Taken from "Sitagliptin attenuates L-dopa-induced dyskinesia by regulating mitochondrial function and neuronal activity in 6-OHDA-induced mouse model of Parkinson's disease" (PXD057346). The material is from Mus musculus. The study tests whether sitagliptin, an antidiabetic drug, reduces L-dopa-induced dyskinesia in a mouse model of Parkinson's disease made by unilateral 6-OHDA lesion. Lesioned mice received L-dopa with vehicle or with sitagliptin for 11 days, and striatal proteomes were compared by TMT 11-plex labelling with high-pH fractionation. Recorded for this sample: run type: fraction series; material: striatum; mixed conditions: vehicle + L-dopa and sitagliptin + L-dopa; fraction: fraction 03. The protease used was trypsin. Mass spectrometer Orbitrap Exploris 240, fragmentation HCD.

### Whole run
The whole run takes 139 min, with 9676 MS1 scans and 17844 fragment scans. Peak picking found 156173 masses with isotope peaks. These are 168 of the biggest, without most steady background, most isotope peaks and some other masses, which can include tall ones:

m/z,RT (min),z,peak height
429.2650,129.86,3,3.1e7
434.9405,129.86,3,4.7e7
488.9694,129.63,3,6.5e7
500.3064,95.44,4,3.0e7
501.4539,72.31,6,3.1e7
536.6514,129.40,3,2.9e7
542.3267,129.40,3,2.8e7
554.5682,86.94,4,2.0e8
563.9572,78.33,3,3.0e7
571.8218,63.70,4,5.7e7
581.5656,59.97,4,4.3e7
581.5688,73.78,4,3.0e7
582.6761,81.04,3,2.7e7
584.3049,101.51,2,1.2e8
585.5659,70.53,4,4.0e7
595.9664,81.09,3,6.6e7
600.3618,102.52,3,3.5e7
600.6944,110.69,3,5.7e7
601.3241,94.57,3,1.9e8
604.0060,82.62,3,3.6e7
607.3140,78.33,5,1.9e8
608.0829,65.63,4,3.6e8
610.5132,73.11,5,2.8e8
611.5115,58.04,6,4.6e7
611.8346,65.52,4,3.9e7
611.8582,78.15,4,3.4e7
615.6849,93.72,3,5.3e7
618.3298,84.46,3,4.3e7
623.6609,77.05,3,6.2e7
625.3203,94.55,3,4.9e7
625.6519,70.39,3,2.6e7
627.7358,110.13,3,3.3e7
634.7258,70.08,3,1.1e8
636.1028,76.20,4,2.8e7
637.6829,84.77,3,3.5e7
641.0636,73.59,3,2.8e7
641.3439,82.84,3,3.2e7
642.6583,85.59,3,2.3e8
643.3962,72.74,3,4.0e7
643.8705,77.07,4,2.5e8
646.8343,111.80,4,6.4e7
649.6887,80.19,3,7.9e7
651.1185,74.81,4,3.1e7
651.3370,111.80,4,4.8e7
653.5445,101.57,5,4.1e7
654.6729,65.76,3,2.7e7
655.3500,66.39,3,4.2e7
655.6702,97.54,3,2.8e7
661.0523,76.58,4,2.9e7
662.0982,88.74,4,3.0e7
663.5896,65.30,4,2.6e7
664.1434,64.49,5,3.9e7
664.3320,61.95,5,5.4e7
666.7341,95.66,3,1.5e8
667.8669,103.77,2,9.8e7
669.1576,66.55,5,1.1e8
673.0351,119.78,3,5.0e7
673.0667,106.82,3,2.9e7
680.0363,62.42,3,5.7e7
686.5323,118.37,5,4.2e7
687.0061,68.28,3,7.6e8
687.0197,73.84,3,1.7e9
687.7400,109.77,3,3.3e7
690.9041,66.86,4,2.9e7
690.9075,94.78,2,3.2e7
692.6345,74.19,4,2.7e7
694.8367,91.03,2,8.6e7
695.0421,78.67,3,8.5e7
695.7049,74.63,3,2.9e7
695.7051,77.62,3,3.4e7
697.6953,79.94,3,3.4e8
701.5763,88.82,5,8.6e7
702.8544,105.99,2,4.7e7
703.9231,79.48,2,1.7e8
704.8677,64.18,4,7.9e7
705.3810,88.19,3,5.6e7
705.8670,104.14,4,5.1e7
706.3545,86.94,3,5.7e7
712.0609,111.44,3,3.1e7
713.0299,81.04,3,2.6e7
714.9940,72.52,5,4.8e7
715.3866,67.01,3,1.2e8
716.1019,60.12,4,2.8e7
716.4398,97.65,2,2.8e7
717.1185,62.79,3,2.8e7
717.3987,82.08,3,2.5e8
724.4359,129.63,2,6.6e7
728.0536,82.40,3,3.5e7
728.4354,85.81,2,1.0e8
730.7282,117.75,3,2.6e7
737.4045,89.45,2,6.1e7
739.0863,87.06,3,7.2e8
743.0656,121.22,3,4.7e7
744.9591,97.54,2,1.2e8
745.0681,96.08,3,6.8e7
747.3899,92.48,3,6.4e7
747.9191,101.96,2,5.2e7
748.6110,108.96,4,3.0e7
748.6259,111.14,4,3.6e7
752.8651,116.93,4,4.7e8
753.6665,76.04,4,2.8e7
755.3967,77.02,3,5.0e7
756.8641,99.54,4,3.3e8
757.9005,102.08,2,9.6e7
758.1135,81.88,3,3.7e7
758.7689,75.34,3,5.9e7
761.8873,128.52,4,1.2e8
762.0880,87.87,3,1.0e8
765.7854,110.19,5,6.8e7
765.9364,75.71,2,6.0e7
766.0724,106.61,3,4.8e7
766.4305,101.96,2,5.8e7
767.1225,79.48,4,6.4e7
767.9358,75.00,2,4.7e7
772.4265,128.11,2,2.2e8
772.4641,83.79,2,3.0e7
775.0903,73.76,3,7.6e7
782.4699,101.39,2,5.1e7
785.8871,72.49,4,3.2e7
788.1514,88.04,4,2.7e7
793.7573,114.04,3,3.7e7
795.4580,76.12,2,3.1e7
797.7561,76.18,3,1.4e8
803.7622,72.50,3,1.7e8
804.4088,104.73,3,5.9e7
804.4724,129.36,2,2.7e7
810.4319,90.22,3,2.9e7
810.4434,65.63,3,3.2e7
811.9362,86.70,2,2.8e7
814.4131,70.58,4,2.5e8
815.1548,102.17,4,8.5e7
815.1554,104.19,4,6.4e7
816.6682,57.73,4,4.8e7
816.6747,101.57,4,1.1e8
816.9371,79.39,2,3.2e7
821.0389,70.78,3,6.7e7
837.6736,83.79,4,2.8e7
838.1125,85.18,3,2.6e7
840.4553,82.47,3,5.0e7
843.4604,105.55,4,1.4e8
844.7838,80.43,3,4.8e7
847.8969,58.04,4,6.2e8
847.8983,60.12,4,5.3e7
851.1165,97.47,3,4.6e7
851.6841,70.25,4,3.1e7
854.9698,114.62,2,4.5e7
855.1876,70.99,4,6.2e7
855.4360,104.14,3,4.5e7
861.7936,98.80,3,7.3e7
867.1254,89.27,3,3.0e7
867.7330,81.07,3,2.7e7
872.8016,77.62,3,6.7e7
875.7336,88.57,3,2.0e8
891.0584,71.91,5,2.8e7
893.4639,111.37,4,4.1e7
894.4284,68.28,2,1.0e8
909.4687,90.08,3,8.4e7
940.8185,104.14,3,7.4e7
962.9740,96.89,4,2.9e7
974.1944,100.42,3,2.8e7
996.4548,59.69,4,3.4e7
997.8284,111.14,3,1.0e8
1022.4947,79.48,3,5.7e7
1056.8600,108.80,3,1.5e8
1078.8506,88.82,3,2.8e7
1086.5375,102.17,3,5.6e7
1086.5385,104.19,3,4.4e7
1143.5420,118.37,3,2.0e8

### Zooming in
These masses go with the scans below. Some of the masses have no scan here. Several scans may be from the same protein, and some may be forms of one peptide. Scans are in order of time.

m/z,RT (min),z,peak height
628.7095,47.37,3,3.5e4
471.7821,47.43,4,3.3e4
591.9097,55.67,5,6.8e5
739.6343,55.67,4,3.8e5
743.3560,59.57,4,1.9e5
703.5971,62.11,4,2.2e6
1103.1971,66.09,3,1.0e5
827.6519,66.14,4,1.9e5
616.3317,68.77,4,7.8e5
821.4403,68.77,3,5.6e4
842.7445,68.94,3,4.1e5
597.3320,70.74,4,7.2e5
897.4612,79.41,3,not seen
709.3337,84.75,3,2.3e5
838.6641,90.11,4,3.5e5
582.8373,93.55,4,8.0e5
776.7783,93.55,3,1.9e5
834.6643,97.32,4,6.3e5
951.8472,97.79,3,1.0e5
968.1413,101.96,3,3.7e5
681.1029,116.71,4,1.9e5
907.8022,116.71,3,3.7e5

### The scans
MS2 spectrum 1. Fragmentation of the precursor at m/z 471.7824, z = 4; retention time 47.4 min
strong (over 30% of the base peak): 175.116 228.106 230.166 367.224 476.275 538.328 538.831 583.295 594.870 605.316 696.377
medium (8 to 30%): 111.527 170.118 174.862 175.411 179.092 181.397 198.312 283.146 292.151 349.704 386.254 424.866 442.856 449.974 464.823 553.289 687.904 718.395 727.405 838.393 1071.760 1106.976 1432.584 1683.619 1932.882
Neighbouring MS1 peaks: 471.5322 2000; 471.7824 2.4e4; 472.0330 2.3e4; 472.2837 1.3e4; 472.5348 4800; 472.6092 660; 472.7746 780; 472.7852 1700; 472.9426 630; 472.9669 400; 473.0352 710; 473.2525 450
Fragment matches:
| m/z | ion |
|---|---|
| 175.116 | y1 |
| 476.275 | y4 |
| 605.316 | y5 |
| 718.395 | y6 |
| 538.328 | y7++ |
| 594.870 | y8++ |
| 367.224 | b1 |
| 583.295 | b3 |
| 292.151 | b3++ |
| 696.377 | b4 |
| 283.146 | b3-H2O++ |
| 230.166 | tag ion |
Potential peptides:
- [TMT6plex]-HSEIIK[TMT6plex]LETSIR [firm, 99%]
From: Syntaxin-1A (Stx1a, O35526)

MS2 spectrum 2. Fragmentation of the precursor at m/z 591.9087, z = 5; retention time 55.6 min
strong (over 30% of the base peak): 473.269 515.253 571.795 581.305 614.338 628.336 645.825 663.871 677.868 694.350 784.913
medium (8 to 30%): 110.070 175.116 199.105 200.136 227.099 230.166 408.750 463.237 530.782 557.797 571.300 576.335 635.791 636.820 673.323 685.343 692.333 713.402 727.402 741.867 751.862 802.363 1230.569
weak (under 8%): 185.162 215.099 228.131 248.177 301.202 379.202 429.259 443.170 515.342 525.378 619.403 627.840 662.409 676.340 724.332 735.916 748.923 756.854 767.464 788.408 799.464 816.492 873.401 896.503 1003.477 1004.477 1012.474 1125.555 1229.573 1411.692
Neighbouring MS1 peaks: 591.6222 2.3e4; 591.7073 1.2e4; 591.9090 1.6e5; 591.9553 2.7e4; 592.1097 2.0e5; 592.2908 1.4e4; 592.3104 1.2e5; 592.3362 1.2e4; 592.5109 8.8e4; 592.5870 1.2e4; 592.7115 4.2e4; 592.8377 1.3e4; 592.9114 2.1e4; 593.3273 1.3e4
Fragment matches:
| m/z | ion |
|---|---|
| 175.116 | y1 |
| 816.492 | y4 |
| 408.750 | y4++ |
| 473.269 | y5++ |
| 530.782 | y6++ |
| 581.305 | y7++ |
| 645.825 | y8++ |
| 694.350 | y9++ |
| 463.237 | y9+++ |
| 751.862 | y10++ |
| 301.202 | b1 |
| 429.259 | b2 |
| 673.323 | b4 |
| 802.363 | b5 |
| 873.401 | b6 |
| 515.253 | b7++ |
| 571.795 | b8++ |
| 628.336 | b9++ |
| 677.868 | b10++ |
| 727.402 | b11++ |
| 784.913 | b12++ |
| 515.342 | y2-NH3 |
| 662.409 | y3-NH3 |
| 799.464 | y4-NH3 |
| 636.820 | y8-H2O++ |
| 685.343 | y9-H2O++ |
| 1012.474 | b7-NH3 |
| 1125.555 | b8-NH3 |
| 199.105 | PE-CO internal |
| 215.099 | VD internal |
| 227.099 | PE internal |
| 443.170 | DPET internal |
| 110.070 | imm(H) |
| 230.166 | tag ion |
Potential peptides:
- [TMT6plex]-AQEDEARLLVVDPETDEHFK[TMT6plex]R [firm, 99%]
From: Na(+)/H(+) exchange regulatory cofactor NHE-RF2 (Nherf2, Q9JHL1)

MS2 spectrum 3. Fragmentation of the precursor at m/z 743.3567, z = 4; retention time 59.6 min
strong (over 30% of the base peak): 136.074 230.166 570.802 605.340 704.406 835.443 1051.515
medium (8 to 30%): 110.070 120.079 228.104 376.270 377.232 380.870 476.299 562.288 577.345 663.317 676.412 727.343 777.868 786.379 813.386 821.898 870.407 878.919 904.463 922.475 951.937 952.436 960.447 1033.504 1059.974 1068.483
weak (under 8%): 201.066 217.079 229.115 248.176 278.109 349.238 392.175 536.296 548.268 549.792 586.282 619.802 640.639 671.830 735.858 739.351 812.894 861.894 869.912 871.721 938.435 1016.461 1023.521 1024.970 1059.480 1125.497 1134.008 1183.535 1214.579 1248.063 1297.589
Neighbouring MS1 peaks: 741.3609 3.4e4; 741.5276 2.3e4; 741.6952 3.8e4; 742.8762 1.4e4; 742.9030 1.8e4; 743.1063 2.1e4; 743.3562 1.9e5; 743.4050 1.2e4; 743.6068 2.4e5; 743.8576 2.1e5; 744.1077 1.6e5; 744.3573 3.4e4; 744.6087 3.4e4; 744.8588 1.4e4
Fragment matches:
| m/z | ion |
|---|---|
| 376.270 | y1 |
| 536.296 | y2 |
| 570.802 | y6++ |
| 380.870 | y6+++ |
| 671.830 | y8++ |
| 735.858 | y9++ |
| 786.379 | y10++ |
| 821.898 | y11++ |
| 548.268 | y11+++ |
| 878.919 | y12++ |
| 586.282 | y12+++ |
| 960.447 | y13++ |
| 640.639 | y13+++ |
| 1024.970 | y14++ |
| 1068.483 | y15++ |
| 1134.008 | y16++ |
| 1183.535 | y17++ |
| 1248.063 | y18++ |
| 1297.589 | y19++ |
| 377.232 | b1 |
| 476.299 | b2 |
| 605.340 | b3 |
| 704.406 | b4 |
| 835.443 | b5 |
| 922.475 | b6 |
| 1051.515 | b7 |
| 1214.579 | b8 |
| 562.288 | y6-NH3++ |
| 619.802 | y7-NH3++ |
| 663.317 | y8-NH3++ |
| 727.343 | y9-NH3++ |
| 777.868 | y10-NH3++ |
| 812.894 | y11-H2O++ |
| 813.386 | y11-NH3++ |
| 869.912 | y12-H2O++ |
| 870.407 | y12-NH3++ |
| 951.937 | y13-NH3++ |
| 1016.461 | y14-NH3++ |
| 1059.480 | y15-H2O++ |
| 1059.974 | y15-NH3++ |
| 1125.497 | y16-NH3++ |
| 904.463 | b6-H2O |
| 1033.504 | b7-H2O |
| 349.238 | a1 |
| 577.345 | a3 |
| 676.412 | a4 |
| 1023.521 | a7 |
| 217.079 | SE internal |
| 229.115 | VE internal |
| 278.109 | YN internal |
| 120.079 | imm(F) |
| 136.074 | imm(Y) |
| 230.166 | tag ion |
| 952.436 | y13-NH3++ M+1 |
Potential peptides:
- [TMT6plex]-FVEVMSEYNATQSDYRERC[Carbamidomethyl]K[TMT6plex] [firm, 99%]
From: Syntaxin-1A (Stx1a, O35526)

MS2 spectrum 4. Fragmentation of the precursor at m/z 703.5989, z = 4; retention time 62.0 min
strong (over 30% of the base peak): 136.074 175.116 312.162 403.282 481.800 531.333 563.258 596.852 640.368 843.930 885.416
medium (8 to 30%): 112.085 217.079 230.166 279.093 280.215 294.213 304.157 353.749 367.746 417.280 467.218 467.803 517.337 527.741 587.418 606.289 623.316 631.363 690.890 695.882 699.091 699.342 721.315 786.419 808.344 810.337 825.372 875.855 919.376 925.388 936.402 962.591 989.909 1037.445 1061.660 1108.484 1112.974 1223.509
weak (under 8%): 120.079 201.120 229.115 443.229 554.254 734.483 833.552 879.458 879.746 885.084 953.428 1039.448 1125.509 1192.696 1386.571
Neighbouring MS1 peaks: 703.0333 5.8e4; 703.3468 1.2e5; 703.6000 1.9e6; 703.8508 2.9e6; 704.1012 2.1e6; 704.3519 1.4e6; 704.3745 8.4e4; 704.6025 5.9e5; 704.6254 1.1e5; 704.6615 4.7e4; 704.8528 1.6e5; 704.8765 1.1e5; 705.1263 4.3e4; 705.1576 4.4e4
Fragment matches:
| m/z | ion |
|---|---|
| 175.116 | y1 |
| 304.157 | y2 |
| 623.316 | y4 |
| 312.162 | y4++ |
| 825.372 | y6 |
| 953.428 | y7 |
| 527.741 | y8++ |
| 1125.509 | y9 |
| 563.258 | y9++ |
| 810.337 | y13++ |
| 875.855 | y14++ |
| 925.388 | y15++ |
| 989.909 | y16++ |
| 1039.448 | y17++ |
| 1112.974 | y18++ |
| 587.418 | b1 |
| 294.213 | b1++ |
| 734.483 | b2 |
| 367.746 | b2++ |
| 833.552 | b3 |
| 417.280 | b3++ |
| 962.591 | b4 |
| 481.800 | b4++ |
| 1061.660 | b5 |
| 531.333 | b5++ |
| 1192.696 | b6 |
| 596.852 | b6++ |
| 640.368 | b7++ |
| 786.419 | b9++ |
| 843.930 | b10++ |
| 879.746 | b18+++ |
| 443.229 | y3-NH3 |
| 606.289 | y4-NH3 |
| 721.315 | y5-NH3 |
| 808.344 | y6-NH3 |
| 936.402 | y7-NH3 |
| 1037.445 | y8-NH3 |
| 1108.484 | y9-NH3 |
| 554.254 | y9-H2O++ |
| 1223.509 | y10-NH3 |
| 1386.571 | y11-NH3 |
| 631.363 | b7-H2O++ |
| 695.882 | b8-H2O++ |
| 699.091 | parent-H2O++++ |
| 699.342 | parent-NH3++++ |
| 201.120 | VE-CO internal |
| 217.079 | SE internal |
| 229.115 | VE internal |
| 279.093 | YN[Deamidated] internal |
| 112.085 | imm(R-NH3) |
| 120.079 | imm(F) |
| 136.074 | imm(Y) |
| 230.166 | tag ion |
Potential peptides:
- [TMT6plex]-K[TMT6plex]FVEVMSEYN[Deamidated]ATQSDYRER [firm, 99%]
From: Syntaxin-1A (Stx1a, O35526)

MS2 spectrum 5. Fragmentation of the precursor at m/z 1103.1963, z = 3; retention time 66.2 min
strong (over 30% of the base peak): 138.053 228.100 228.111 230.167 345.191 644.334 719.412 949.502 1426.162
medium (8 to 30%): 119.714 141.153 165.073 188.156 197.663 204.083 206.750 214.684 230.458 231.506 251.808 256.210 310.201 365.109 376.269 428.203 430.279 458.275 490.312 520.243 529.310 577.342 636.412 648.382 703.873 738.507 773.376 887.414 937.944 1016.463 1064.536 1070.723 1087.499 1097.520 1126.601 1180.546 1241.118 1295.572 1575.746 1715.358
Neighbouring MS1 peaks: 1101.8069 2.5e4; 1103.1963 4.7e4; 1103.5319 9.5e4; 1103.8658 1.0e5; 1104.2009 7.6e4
Fragment matches:
| m/z | ion |
|---|---|
| 376.269 | y1 |
| 490.312 | y2 |
| 577.342 | y3 |
| 648.382 | y4 |
| 719.412 | y5 |
| 949.502 | y7 |
| 345.191 | b1 |
| 458.275 | b2 |
| 529.310 | b3 |
| 644.334 | b4 |
| 773.376 | b5 |
| 887.414 | b6 |
| 1016.463 | b7 |
| 1087.499 | b8 |
| 937.944 | b14++ |
| 430.279 | a2 |
| 1097.520 | parent-NH3+++ |
| 230.167 | tag ion |
Potential peptides:
- [TMT6plex]-DIAN[Deamidated]ENEAQFQIRDC[Carbamidomethyl]PLNTEAASNK[TMT6plex] [firm, 99%]
From: AP-1 complex subunit beta-1 (Ap1b1, O35643)

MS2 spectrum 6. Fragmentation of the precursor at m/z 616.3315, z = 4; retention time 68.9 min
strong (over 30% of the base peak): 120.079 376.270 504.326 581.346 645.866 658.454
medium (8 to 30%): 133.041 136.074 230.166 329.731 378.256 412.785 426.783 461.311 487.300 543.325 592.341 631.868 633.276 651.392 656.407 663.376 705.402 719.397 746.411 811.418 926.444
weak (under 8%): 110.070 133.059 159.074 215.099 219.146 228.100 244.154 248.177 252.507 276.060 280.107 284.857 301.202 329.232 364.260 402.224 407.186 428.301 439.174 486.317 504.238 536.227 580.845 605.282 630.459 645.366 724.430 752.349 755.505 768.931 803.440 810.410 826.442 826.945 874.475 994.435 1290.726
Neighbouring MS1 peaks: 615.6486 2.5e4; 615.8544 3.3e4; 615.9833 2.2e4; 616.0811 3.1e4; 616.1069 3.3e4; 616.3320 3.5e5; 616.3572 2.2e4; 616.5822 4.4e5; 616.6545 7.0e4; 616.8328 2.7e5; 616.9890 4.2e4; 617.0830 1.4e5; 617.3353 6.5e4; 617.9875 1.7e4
Fragment matches:
| m/z | ion |
|---|---|
| 376.270 | y1 |
| 504.326 | y2 |
| 651.392 | y3 |
| 811.418 | y4 |
| 926.444 | y5 |
| 301.202 | b1 |
| 658.454 | b2 |
| 329.731 | b2++ |
| 755.505 | b3 |
| 378.256 | b3++ |
| 426.783 | b4++ |
| 581.346 | b7++ |
| 1290.726 | b8 |
| 645.866 | b8++ |
| 719.397 | b9++ |
| 768.931 | b10++ |
| 826.442 | b11++ |
| 486.317 | y2-H2O |
| 487.300 | y2-NH3 |
| 244.154 | y2-NH3++ |
| 630.459 | a2 |
| 215.099 | VD internal |
| 276.060 | DC[Carbamidomethyl] internal |
| 407.186 | PPPD internal |
| 439.174 | PPDE internal |
| 504.238 | PPPPD internal |
| 536.227 | PPPDE internal |
| 633.276 | PPPPDE internal |
| 120.079 | imm(F) |
| 133.041 | imm(C(cam)) |
| 230.166 | tag ion |
| 826.945 | b11++ M+1 |
Potential peptides:
- [TMT6plex]-AK[TMT6plex]PPPPDEFVDC[Carbamidomethyl]FQK[TMT6plex] [firm, 99%]
From: Epidermal growth factor receptor kinase substrate 8 (Eps8, Q08509)

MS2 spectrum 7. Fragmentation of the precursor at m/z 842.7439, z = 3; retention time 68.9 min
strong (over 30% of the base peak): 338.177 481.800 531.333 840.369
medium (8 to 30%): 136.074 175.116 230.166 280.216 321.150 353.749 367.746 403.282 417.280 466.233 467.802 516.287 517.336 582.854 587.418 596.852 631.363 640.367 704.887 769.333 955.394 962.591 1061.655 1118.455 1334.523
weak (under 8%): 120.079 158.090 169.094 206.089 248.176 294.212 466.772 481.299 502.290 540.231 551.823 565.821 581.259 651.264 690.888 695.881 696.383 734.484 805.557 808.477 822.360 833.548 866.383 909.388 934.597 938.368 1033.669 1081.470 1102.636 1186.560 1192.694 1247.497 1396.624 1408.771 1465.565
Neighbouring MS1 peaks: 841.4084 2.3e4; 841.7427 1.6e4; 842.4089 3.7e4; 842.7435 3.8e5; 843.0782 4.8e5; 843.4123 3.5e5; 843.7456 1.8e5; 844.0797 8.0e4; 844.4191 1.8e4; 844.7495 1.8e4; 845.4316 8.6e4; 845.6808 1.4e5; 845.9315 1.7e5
Relative to scan 4, the neutral mass is about 285.16 Da lighter. Recurring here: scan 4's b4, b4++, b5, b5++, b6, b6++, b7++ and y1. Shifted by that mass: scan 4's y9 to 840.369 (y7 here).
Fragment matches:
| m/z | ion |
|---|---|
| 175.116 | y1 |
| 338.177 | y2 |
| 540.231 | y4 |
| 769.333 | y6 |
| 840.369 | y7 |
| 955.394 | y8 |
| 1118.455 | y9 |
| 1247.497 | y10 |
| 1334.523 | y11 |
| 1465.565 | y12 |
| 587.418 | b1 |
| 294.212 | b1++ |
| 734.484 | b2 |
| 367.746 | b2++ |
| 833.548 | b3 |
| 417.280 | b3++ |
| 962.591 | b4 |
| 481.800 | b4++ |
| 1061.655 | b5 |
| 531.333 | b5++ |
| 1192.694 | b6 |
| 596.852 | b6++ |
| 640.367 | b7++ |
| 1408.771 | b8 |
| 704.887 | b8++ |
| 158.090 | y1-NH3 |
| 321.150 | y2-NH3 |
| 651.264 | y5-NH3 |
| 822.360 | y7-H2O |
| 938.368 | y8-NH3 |
| 631.363 | b7-H2O++ |
| 695.881 | b8-H2O++ |
| 805.557 | a3 |
| 934.597 | a4 |
| 1033.669 | a5 |
| 120.079 | imm(F) |
| 136.074 | imm(Y) |
| 230.166 | tag ion |
| 696.383 | b8-H2O++ M+1 |
Potential peptides:
- [TMT6plex]-K[TMT6plex]FVEVMSEYN[Deamidated]ATQSDYR [firm, 99%]
From: Syntaxin-1A (Stx1a, O35526)

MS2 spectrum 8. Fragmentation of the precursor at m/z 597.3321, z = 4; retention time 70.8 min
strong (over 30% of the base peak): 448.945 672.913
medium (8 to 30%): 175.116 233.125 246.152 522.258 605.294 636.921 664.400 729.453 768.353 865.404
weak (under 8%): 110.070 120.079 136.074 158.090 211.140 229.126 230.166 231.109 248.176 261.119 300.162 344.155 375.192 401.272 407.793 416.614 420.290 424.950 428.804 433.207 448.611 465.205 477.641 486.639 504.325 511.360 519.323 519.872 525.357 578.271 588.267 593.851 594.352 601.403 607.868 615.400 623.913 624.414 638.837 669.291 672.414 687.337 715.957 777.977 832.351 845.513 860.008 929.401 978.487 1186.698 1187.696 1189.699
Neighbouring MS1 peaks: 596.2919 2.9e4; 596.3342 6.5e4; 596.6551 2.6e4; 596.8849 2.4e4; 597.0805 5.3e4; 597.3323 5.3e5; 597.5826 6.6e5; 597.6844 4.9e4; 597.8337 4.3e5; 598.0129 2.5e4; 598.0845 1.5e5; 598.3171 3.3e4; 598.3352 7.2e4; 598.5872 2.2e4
Fragment matches:
| m/z | ion |
|---|---|
| 175.116 | y1 |
| 246.152 | y2 |
| 375.192 | y3 |
| 522.258 | y4 |
| 669.291 | y5 |
| 832.351 | y6 |
| 929.401 | y7 |
| 465.205 | y7++ |
| 428.804 | b3++ |
| 615.400 | b6++ |
| 672.913 | b7++ |
| 448.945 | b7+++ |
| 729.453 | b8++ |
| 486.639 | b8+++ |
| 777.977 | b9++ |
| 158.090 | y1-NH3 |
| 229.126 | y2-NH3 |
| 605.294 | y5-CH4SO |
| 768.353 | y6-CH4SO |
| 865.404 | y7-CH4SO |
| 433.207 | y7-CH4SO++ |
| 978.487 | y8-CH4SO |
| 420.290 | b3-NH3++ |
| 525.357 | b5-NH3++ |
| 664.400 | b7-NH3++ |
| 211.140 | PL internal |
| 233.125 | PY-CO internal |
| 261.119 | PY internal |
| 120.079 | imm(F) |
| 136.074 | imm(Y) |
| 230.166 | tag ion |
Potential peptides:
- [TMT6plex]-K[TMT6plex]LRPLYDIPYM[Oxidation]FEAR [firm, 99%]
From: Staphylococcal nuclease domain-containing protein 1 (Snd1, Q78PY7)

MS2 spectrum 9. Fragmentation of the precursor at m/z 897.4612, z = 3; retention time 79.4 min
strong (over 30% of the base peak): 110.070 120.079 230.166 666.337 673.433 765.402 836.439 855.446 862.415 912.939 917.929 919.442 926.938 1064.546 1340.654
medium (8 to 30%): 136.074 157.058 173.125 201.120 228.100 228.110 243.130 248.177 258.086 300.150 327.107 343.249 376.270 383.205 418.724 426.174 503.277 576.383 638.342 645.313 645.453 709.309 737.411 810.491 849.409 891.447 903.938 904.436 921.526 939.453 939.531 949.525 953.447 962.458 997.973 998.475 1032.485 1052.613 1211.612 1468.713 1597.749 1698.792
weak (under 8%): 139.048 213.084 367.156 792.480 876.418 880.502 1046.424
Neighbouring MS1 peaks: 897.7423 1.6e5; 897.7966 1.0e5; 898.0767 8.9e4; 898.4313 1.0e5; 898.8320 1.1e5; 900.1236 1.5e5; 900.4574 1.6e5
Fragment matches:
| m/z | ion |
|---|---|
| 376.270 | y1 |
| 576.383 | y3 |
| 673.433 | y4 |
| 810.491 | y5 |
| 939.531 | y6 |
| 1052.613 | y7 |
| 709.309 | b4 |
| 919.442 | b6 |
| 792.480 | y5-H2O |
| 921.526 | y6-H2O |
| 645.313 | b4-CH4SO |
| 855.446 | b6-CH4SO |
| 998.475 | b7-H2O |
| 891.447 | a6 |
| 110.070 | imm(H) |
| 136.074 | imm(Y) |
| 230.166 | tag ion |
Potential peptides:
- [TMT6plex]-TC[Carbamidomethyl]M[Oxidation]APLPC[Carbamidomethyl]SVYLIEHPSLK[TMT6plex] [good, 90%]
From: Aspartoacylase (Aspa, Q8R3P0)

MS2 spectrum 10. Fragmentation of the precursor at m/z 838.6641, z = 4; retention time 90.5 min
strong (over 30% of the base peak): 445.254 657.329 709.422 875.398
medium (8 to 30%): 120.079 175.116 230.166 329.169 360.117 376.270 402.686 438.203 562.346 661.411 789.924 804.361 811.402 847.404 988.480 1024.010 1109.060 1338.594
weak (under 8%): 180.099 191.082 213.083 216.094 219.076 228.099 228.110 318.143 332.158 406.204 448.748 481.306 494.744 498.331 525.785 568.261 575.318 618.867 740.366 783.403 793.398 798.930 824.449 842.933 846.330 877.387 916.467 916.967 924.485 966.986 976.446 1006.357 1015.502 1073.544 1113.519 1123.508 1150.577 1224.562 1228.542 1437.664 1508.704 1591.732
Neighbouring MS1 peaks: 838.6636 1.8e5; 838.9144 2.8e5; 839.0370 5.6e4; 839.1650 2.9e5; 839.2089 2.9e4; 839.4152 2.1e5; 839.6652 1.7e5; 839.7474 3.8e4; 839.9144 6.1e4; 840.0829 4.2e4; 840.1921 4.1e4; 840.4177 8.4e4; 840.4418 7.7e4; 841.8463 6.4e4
Fragment matches:
| m/z | ion |
|---|---|
| 175.116 | y1 |
| 498.331 | y4 |
| 709.422 | y6 |
| 824.449 | y7 |
| 1113.519 | y9 |
| 1228.542 | y10 |
| 793.398 | y11++ |
| 842.933 | y12++ |
| 916.467 | y13++ |
| 966.986 | y14++ |
| 1024.010 | y15++ |
| 1073.544 | y16++ |
| 1109.060 | y17++ |
| 445.254 | b2 |
| 657.329 | b4 |
| 804.361 | b5 |
| 875.398 | b6 |
| 988.480 | b7 |
| 481.306 | y4-NH3 |
| 1015.502 | y15-NH3++ |
| 740.366 | b5-CH4SO |
| 811.402 | b6-CH4SO |
| 924.485 | b7-CH4SO |
| 847.404 | a6 |
| 191.082 | M[Oxidation]A-CO internal |
| 213.083 | PD internal |
| 216.094 | NT internal |
| 219.076 | M[Oxidation]A internal |
| 318.143 | M[Oxidation]AV internal |
| 332.158 | M[Oxidation]AI internal |
| 360.117 | PDM[Oxidation] internal |
| 120.079 | imm(F) |
| 230.166 | tag ion |
| 916.967 | y13++ M+1 |
Potential peptides:
- [TMT6plex]-SQPDM[Oxidation]AIM[Oxidation]AVNTFVK[TMT6plex]DC[Carbamidomethyl]EDPNPLIR [firm, 99%]
From: AP-1 complex subunit beta-1 (Ap1b1, O35643)

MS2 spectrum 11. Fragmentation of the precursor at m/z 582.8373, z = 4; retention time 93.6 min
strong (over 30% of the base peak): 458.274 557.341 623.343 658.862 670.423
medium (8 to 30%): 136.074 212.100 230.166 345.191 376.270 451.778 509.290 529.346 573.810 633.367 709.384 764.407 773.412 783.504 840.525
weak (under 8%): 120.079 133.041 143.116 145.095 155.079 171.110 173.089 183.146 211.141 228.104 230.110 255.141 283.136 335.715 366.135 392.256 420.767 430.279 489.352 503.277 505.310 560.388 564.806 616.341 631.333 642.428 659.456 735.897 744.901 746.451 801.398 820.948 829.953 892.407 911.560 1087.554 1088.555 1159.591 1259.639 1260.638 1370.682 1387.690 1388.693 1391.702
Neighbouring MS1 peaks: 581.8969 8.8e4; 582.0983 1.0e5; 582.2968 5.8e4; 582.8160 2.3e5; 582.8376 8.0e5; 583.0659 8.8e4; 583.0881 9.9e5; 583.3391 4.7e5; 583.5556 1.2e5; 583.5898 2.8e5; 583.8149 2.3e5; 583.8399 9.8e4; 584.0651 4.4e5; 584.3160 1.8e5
Fragment matches:
| m/z | ion |
|---|---|
| 376.270 | y1 |
| 505.310 | y2 |
| 633.367 | y3 |
| 746.451 | y4 |
| 451.778 | y5++ |
| 509.290 | y6++ |
| 573.810 | y7++ |
| 623.343 | y8++ |
| 658.862 | y9++ |
| 709.384 | y10++ |
| 744.901 | y11++ |
| 773.412 | y12++ |
| 829.953 | y13++ |
| 345.191 | b1 |
| 458.274 | b2 |
| 557.341 | b3 |
| 670.423 | b4 |
| 783.504 | b5 |
| 840.525 | b6 |
| 911.560 | b7 |
| 616.341 | y3-NH3 |
| 564.806 | y7-H2O++ |
| 735.897 | y11-H2O++ |
| 764.407 | y12-H2O++ |
| 820.948 | y13-H2O++ |
| 430.279 | a2 |
| 529.346 | a3 |
| 642.428 | a4 |
| 143.116 | LG-CO internal |
| 145.095 | AT-CO internal |
| 155.079 | AT-H2O internal |
| 171.110 | LG internal |
| 173.089 | AT internal |
| 212.100 | GAT-H2O internal |
| 230.110 | GAT internal |
| 230.166 | tag ion |
Potential peptides:
- [TMT6plex]-DLVLLGATAVEDRLQEK[TMT6plex] [firm, 99%]
From: Phospholipid-transporting ATPase IH (Atp11a, P98197)

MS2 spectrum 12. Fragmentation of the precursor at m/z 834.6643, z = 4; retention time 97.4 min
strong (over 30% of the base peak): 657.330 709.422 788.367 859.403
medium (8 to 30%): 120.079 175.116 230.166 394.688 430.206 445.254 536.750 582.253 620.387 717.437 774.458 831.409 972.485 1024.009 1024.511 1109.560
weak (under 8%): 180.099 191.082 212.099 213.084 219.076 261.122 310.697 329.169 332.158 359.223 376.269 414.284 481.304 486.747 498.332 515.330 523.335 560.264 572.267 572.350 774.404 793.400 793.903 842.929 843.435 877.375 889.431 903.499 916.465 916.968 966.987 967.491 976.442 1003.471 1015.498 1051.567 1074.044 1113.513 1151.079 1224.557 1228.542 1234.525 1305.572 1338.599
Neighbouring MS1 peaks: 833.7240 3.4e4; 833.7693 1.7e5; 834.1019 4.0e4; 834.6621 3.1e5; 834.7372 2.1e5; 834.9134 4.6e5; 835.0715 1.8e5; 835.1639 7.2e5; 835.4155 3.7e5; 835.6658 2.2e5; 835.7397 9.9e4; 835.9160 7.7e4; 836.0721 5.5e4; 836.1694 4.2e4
Against scan 10, the neutral mass is about 16.00 Da lighter. Recurring here: that scan's y6, y9, y10, y11++, y12++, y13++, y14++ and y15++. Moved by the same mass: scan 10's b5 to 788.367, b6 to 859.403, b7 to 972.485.
Fragment matches:
| m/z | ion |
|---|---|
| 175.116 | y1 |
| 498.332 | y4 |
| 709.422 | y6 |
| 1113.513 | y9 |
| 1228.542 | y10 |
| 793.400 | y11++ |
| 842.929 | y12++ |
| 916.465 | y13++ |
| 966.987 | y14++ |
| 1024.009 | y15++ |
| 445.254 | b2 |
| 657.330 | b4 |
| 788.367 | b5 |
| 859.403 | b6 |
| 972.485 | b7 |
| 481.304 | y4-NH3 |
| 1015.498 | y15-NH3++ |
| 831.409 | a6 |
| 191.082 | M[Oxidation]A-CO internal |
| 212.099 | PN internal |
| 213.084 | PD internal |
| 219.076 | M[Oxidation]A internal |
| 261.122 | IM[Oxidation] internal |
| 332.158 | AIM[Oxidation] internal |
| 572.350 | VK[TMT6plex]D internal |
| 120.079 | imm(F) |
| 230.166 | tag ion |
| 793.903 | y11++ M+1 |
| 843.435 | y12++ M+1 |
| 916.968 | y13++ M+1 |
| 1024.511 | y15++ M+1 |
Potential peptides:
- [TMT6plex]-SQPDMAIM[Oxidation]AVNTFVK[TMT6plex]DC[Carbamidomethyl]EDPNPLIR [firm, 99%]
From: AP-1 complex subunit beta-1 (Ap1b1, O35643)

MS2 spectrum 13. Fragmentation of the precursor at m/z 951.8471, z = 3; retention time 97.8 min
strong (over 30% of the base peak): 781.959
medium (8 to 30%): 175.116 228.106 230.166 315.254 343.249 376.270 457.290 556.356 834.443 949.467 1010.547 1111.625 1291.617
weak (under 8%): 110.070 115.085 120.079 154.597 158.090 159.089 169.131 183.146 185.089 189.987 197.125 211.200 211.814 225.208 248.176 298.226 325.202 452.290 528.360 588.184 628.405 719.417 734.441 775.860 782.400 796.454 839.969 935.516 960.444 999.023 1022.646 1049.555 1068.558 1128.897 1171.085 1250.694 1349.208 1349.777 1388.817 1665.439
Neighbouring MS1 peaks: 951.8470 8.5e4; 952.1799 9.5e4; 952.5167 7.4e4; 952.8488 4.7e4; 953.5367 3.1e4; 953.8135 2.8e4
Fragment matches:
| m/z | ion |
|---|---|
| 175.116 | y1 |
| 628.405 | y5 |
| 1111.625 | y10 |
| 781.959 | y14++ |
| 1010.547 | y18++ |
| 343.249 | b1 |
| 457.290 | b2 |
| 556.356 | b3 |
| 719.417 | b4 |
| 834.443 | b5 |
| 949.467 | b6 |
| 1291.617 | b9 |
| 158.090 | y1-NH3 |
| 1250.694 | y11-NH3 |
| 1349.777 | y12-NH3 |
| 315.254 | a1 |
| 528.360 | a3 |
| 169.131 | PV-CO internal |
| 197.125 | PV internal |
| 452.290 | PVVR internal |
| 230.166 | tag ion |
Potential peptides:
- [TMT6plex]-INVYN[Deamidated]DLNDPVVRPLGSENLLLR [good, 90%]
From: Phospholipid-transporting ATPase IH (Atp11a, P98197)

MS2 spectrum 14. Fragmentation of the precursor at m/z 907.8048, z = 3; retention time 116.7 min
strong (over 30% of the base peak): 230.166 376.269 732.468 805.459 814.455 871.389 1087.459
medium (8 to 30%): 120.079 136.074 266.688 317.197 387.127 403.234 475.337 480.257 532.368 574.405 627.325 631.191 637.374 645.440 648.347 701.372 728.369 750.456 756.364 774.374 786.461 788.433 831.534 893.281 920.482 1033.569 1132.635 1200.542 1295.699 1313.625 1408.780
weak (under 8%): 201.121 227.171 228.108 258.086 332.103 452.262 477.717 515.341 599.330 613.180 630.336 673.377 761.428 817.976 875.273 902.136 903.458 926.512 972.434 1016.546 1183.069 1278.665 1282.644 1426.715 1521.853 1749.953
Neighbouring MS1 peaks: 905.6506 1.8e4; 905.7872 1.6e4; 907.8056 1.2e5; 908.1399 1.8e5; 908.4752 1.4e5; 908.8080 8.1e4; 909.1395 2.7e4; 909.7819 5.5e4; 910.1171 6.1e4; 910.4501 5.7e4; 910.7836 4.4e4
Fragment matches:
| m/z | ion |
|---|---|
| 376.269 | y1 |
| 475.337 | y2 |
| 574.405 | y3 |
| 645.440 | y4 |
| 732.468 | y5 |
| 831.534 | y6 |
| 630.336 | b4 |
| 701.372 | b5 |
| 814.455 | b6 |
| 637.374 | b5-CH4SO |
| 750.456 | b6-CH4SO |
| 673.377 | a5 |
| 786.461 | a6 |
| 902.136 | parent-NH3+++ |
| 387.127 | PC[Carbamidomethyl]E internal |
| 631.191 | PC[Carbamidomethyl]EED internal |
| 120.079 | imm(F) |
| 230.166 | tag ion |
Potential peptides:
- [TMT6plex]-GPVM[Oxidation]ALPC[Carbamidomethyl]EEDFDALVSAVVK[TMT6plex] [firm, 99%]
From: DNA-binding protein SMUBP-2 (Ighmbp2, P40694)
Further peaks fit a co-eluting peptide: [TMT6plex]-SYFENTDILIYVIDSADRK[TMT6plex], 3+, precursor 907.49. Ions: b2 480.257, y2 532.368, b3 627.325, b4 756.364, y5 805.459, y6 920.482, y7 1033.569, y8 1132.635, y9 1295.699, y10 1408.780, y11 1521.853

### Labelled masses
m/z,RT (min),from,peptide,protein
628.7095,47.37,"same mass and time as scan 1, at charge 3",[TMT6plex]-HSEIIK[TMT6plex]LETSIR,Stx1a
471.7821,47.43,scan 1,[TMT6plex]-HSEIIK[TMT6plex]LETSIR,Stx1a
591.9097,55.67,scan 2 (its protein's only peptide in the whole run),[TMT6plex]-AQEDEARLLVVDPETDEHFK[TMT6plex]R,Nherf2 (rests on one peptide)
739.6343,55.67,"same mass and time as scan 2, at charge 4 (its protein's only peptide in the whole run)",[TMT6plex]-AQEDEARLLVVDPETDEHFK[TMT6plex]R,Nherf2 (rests on one peptide)
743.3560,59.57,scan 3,[TMT6plex]-FVEVMSEYNATQSDYRERC[Carbamidomethyl]K[TMT6plex],Stx1a
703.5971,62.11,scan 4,[TMT6plex]-K[TMT6plex]FVEVMSEYN[Deamidated]ATQSDYRER,Stx1a
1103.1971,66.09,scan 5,[TMT6plex]-DIAN[Deamidated]ENEAQFQIRDC[Carbamidomethyl]PLNTEAASNK[TMT6plex],Ap1b1
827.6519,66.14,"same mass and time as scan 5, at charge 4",[TMT6plex]-DIAN[Deamidated]ENEAQFQIRDC[Carbamidomethyl]PLNTEAASNK[TMT6plex],Ap1b1
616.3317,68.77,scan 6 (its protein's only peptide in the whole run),[TMT6plex]-AK[TMT6plex]PPPPDEFVDC[Carbamidomethyl]FQK[TMT6plex],Eps8 (rests on one peptide)
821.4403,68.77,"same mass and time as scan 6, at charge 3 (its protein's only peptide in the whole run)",[TMT6plex]-AK[TMT6plex]PPPPDEFVDC[Carbamidomethyl]FQK[TMT6plex],Eps8 (rests on one peptide)
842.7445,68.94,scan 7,[TMT6plex]-K[TMT6plex]FVEVMSEYN[Deamidated]ATQSDYR,Stx1a
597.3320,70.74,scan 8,[TMT6plex]-K[TMT6plex]LRPLYDIPYM[Oxidation]FEAR,Snd1
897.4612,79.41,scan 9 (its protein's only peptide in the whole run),[TMT6plex]-TC[Carbamidomethyl]M[Oxidation]APLPC[Carbamidomethyl]SVYLIEHPSLK[TMT6plex],Aspa (rests on one peptide)
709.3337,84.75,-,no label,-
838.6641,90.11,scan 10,[TMT6plex]-SQPDM[Oxidation]AIM[Oxidation]AVNTFVK[TMT6plex]DC[Carbamidomethyl]EDPNPLIR,Ap1b1
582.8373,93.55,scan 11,[TMT6plex]-DLVLLGATAVEDRLQEK[TMT6plex],Atp11a
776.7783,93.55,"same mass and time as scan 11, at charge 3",[TMT6plex]-DLVLLGATAVEDRLQEK[TMT6plex],Atp11a
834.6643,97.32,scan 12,[TMT6plex]-SQPDMAIM[Oxidation]AVNTFVK[TMT6plex]DC[Carbamidomethyl]EDPNPLIR,Ap1b1
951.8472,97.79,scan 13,[TMT6plex]-INVYN[Deamidated]DLNDPVVRPLGSENLLLR,Atp11a
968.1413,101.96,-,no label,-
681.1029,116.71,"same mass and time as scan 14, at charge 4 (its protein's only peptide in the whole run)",[TMT6plex]-GPVM[Oxidation]ALPC[Carbamidomethyl]EEDFDALVSAVVK[TMT6plex],Ighmbp2 (rests on one peptide)
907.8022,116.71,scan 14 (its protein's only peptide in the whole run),[TMT6plex]-GPVM[Oxidation]ALPC[Carbamidomethyl]EEDFDALVSAVVK[TMT6plex],Ighmbp2 (rests on one peptide)

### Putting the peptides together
- Scans 1, 3, 4 and 7: 4 peptides of Syntaxin-1A (Stx1a, O35526). These scans cover residues 126-146 and 199-210 of its 288 residues.
- Scans 5, 10 and 12: 2 peptides of AP-1 complex subunit beta-1 (Ap1b1, O35643). These scans cover residues 79-103 and 849-873 of its 943 residues.
- Scans 11 and 13: 2 peptides of Phospholipid-transporting ATPase IH (Atp11a, P98197). These scans cover residues 230-252 and 654-670 of its 1187 residues.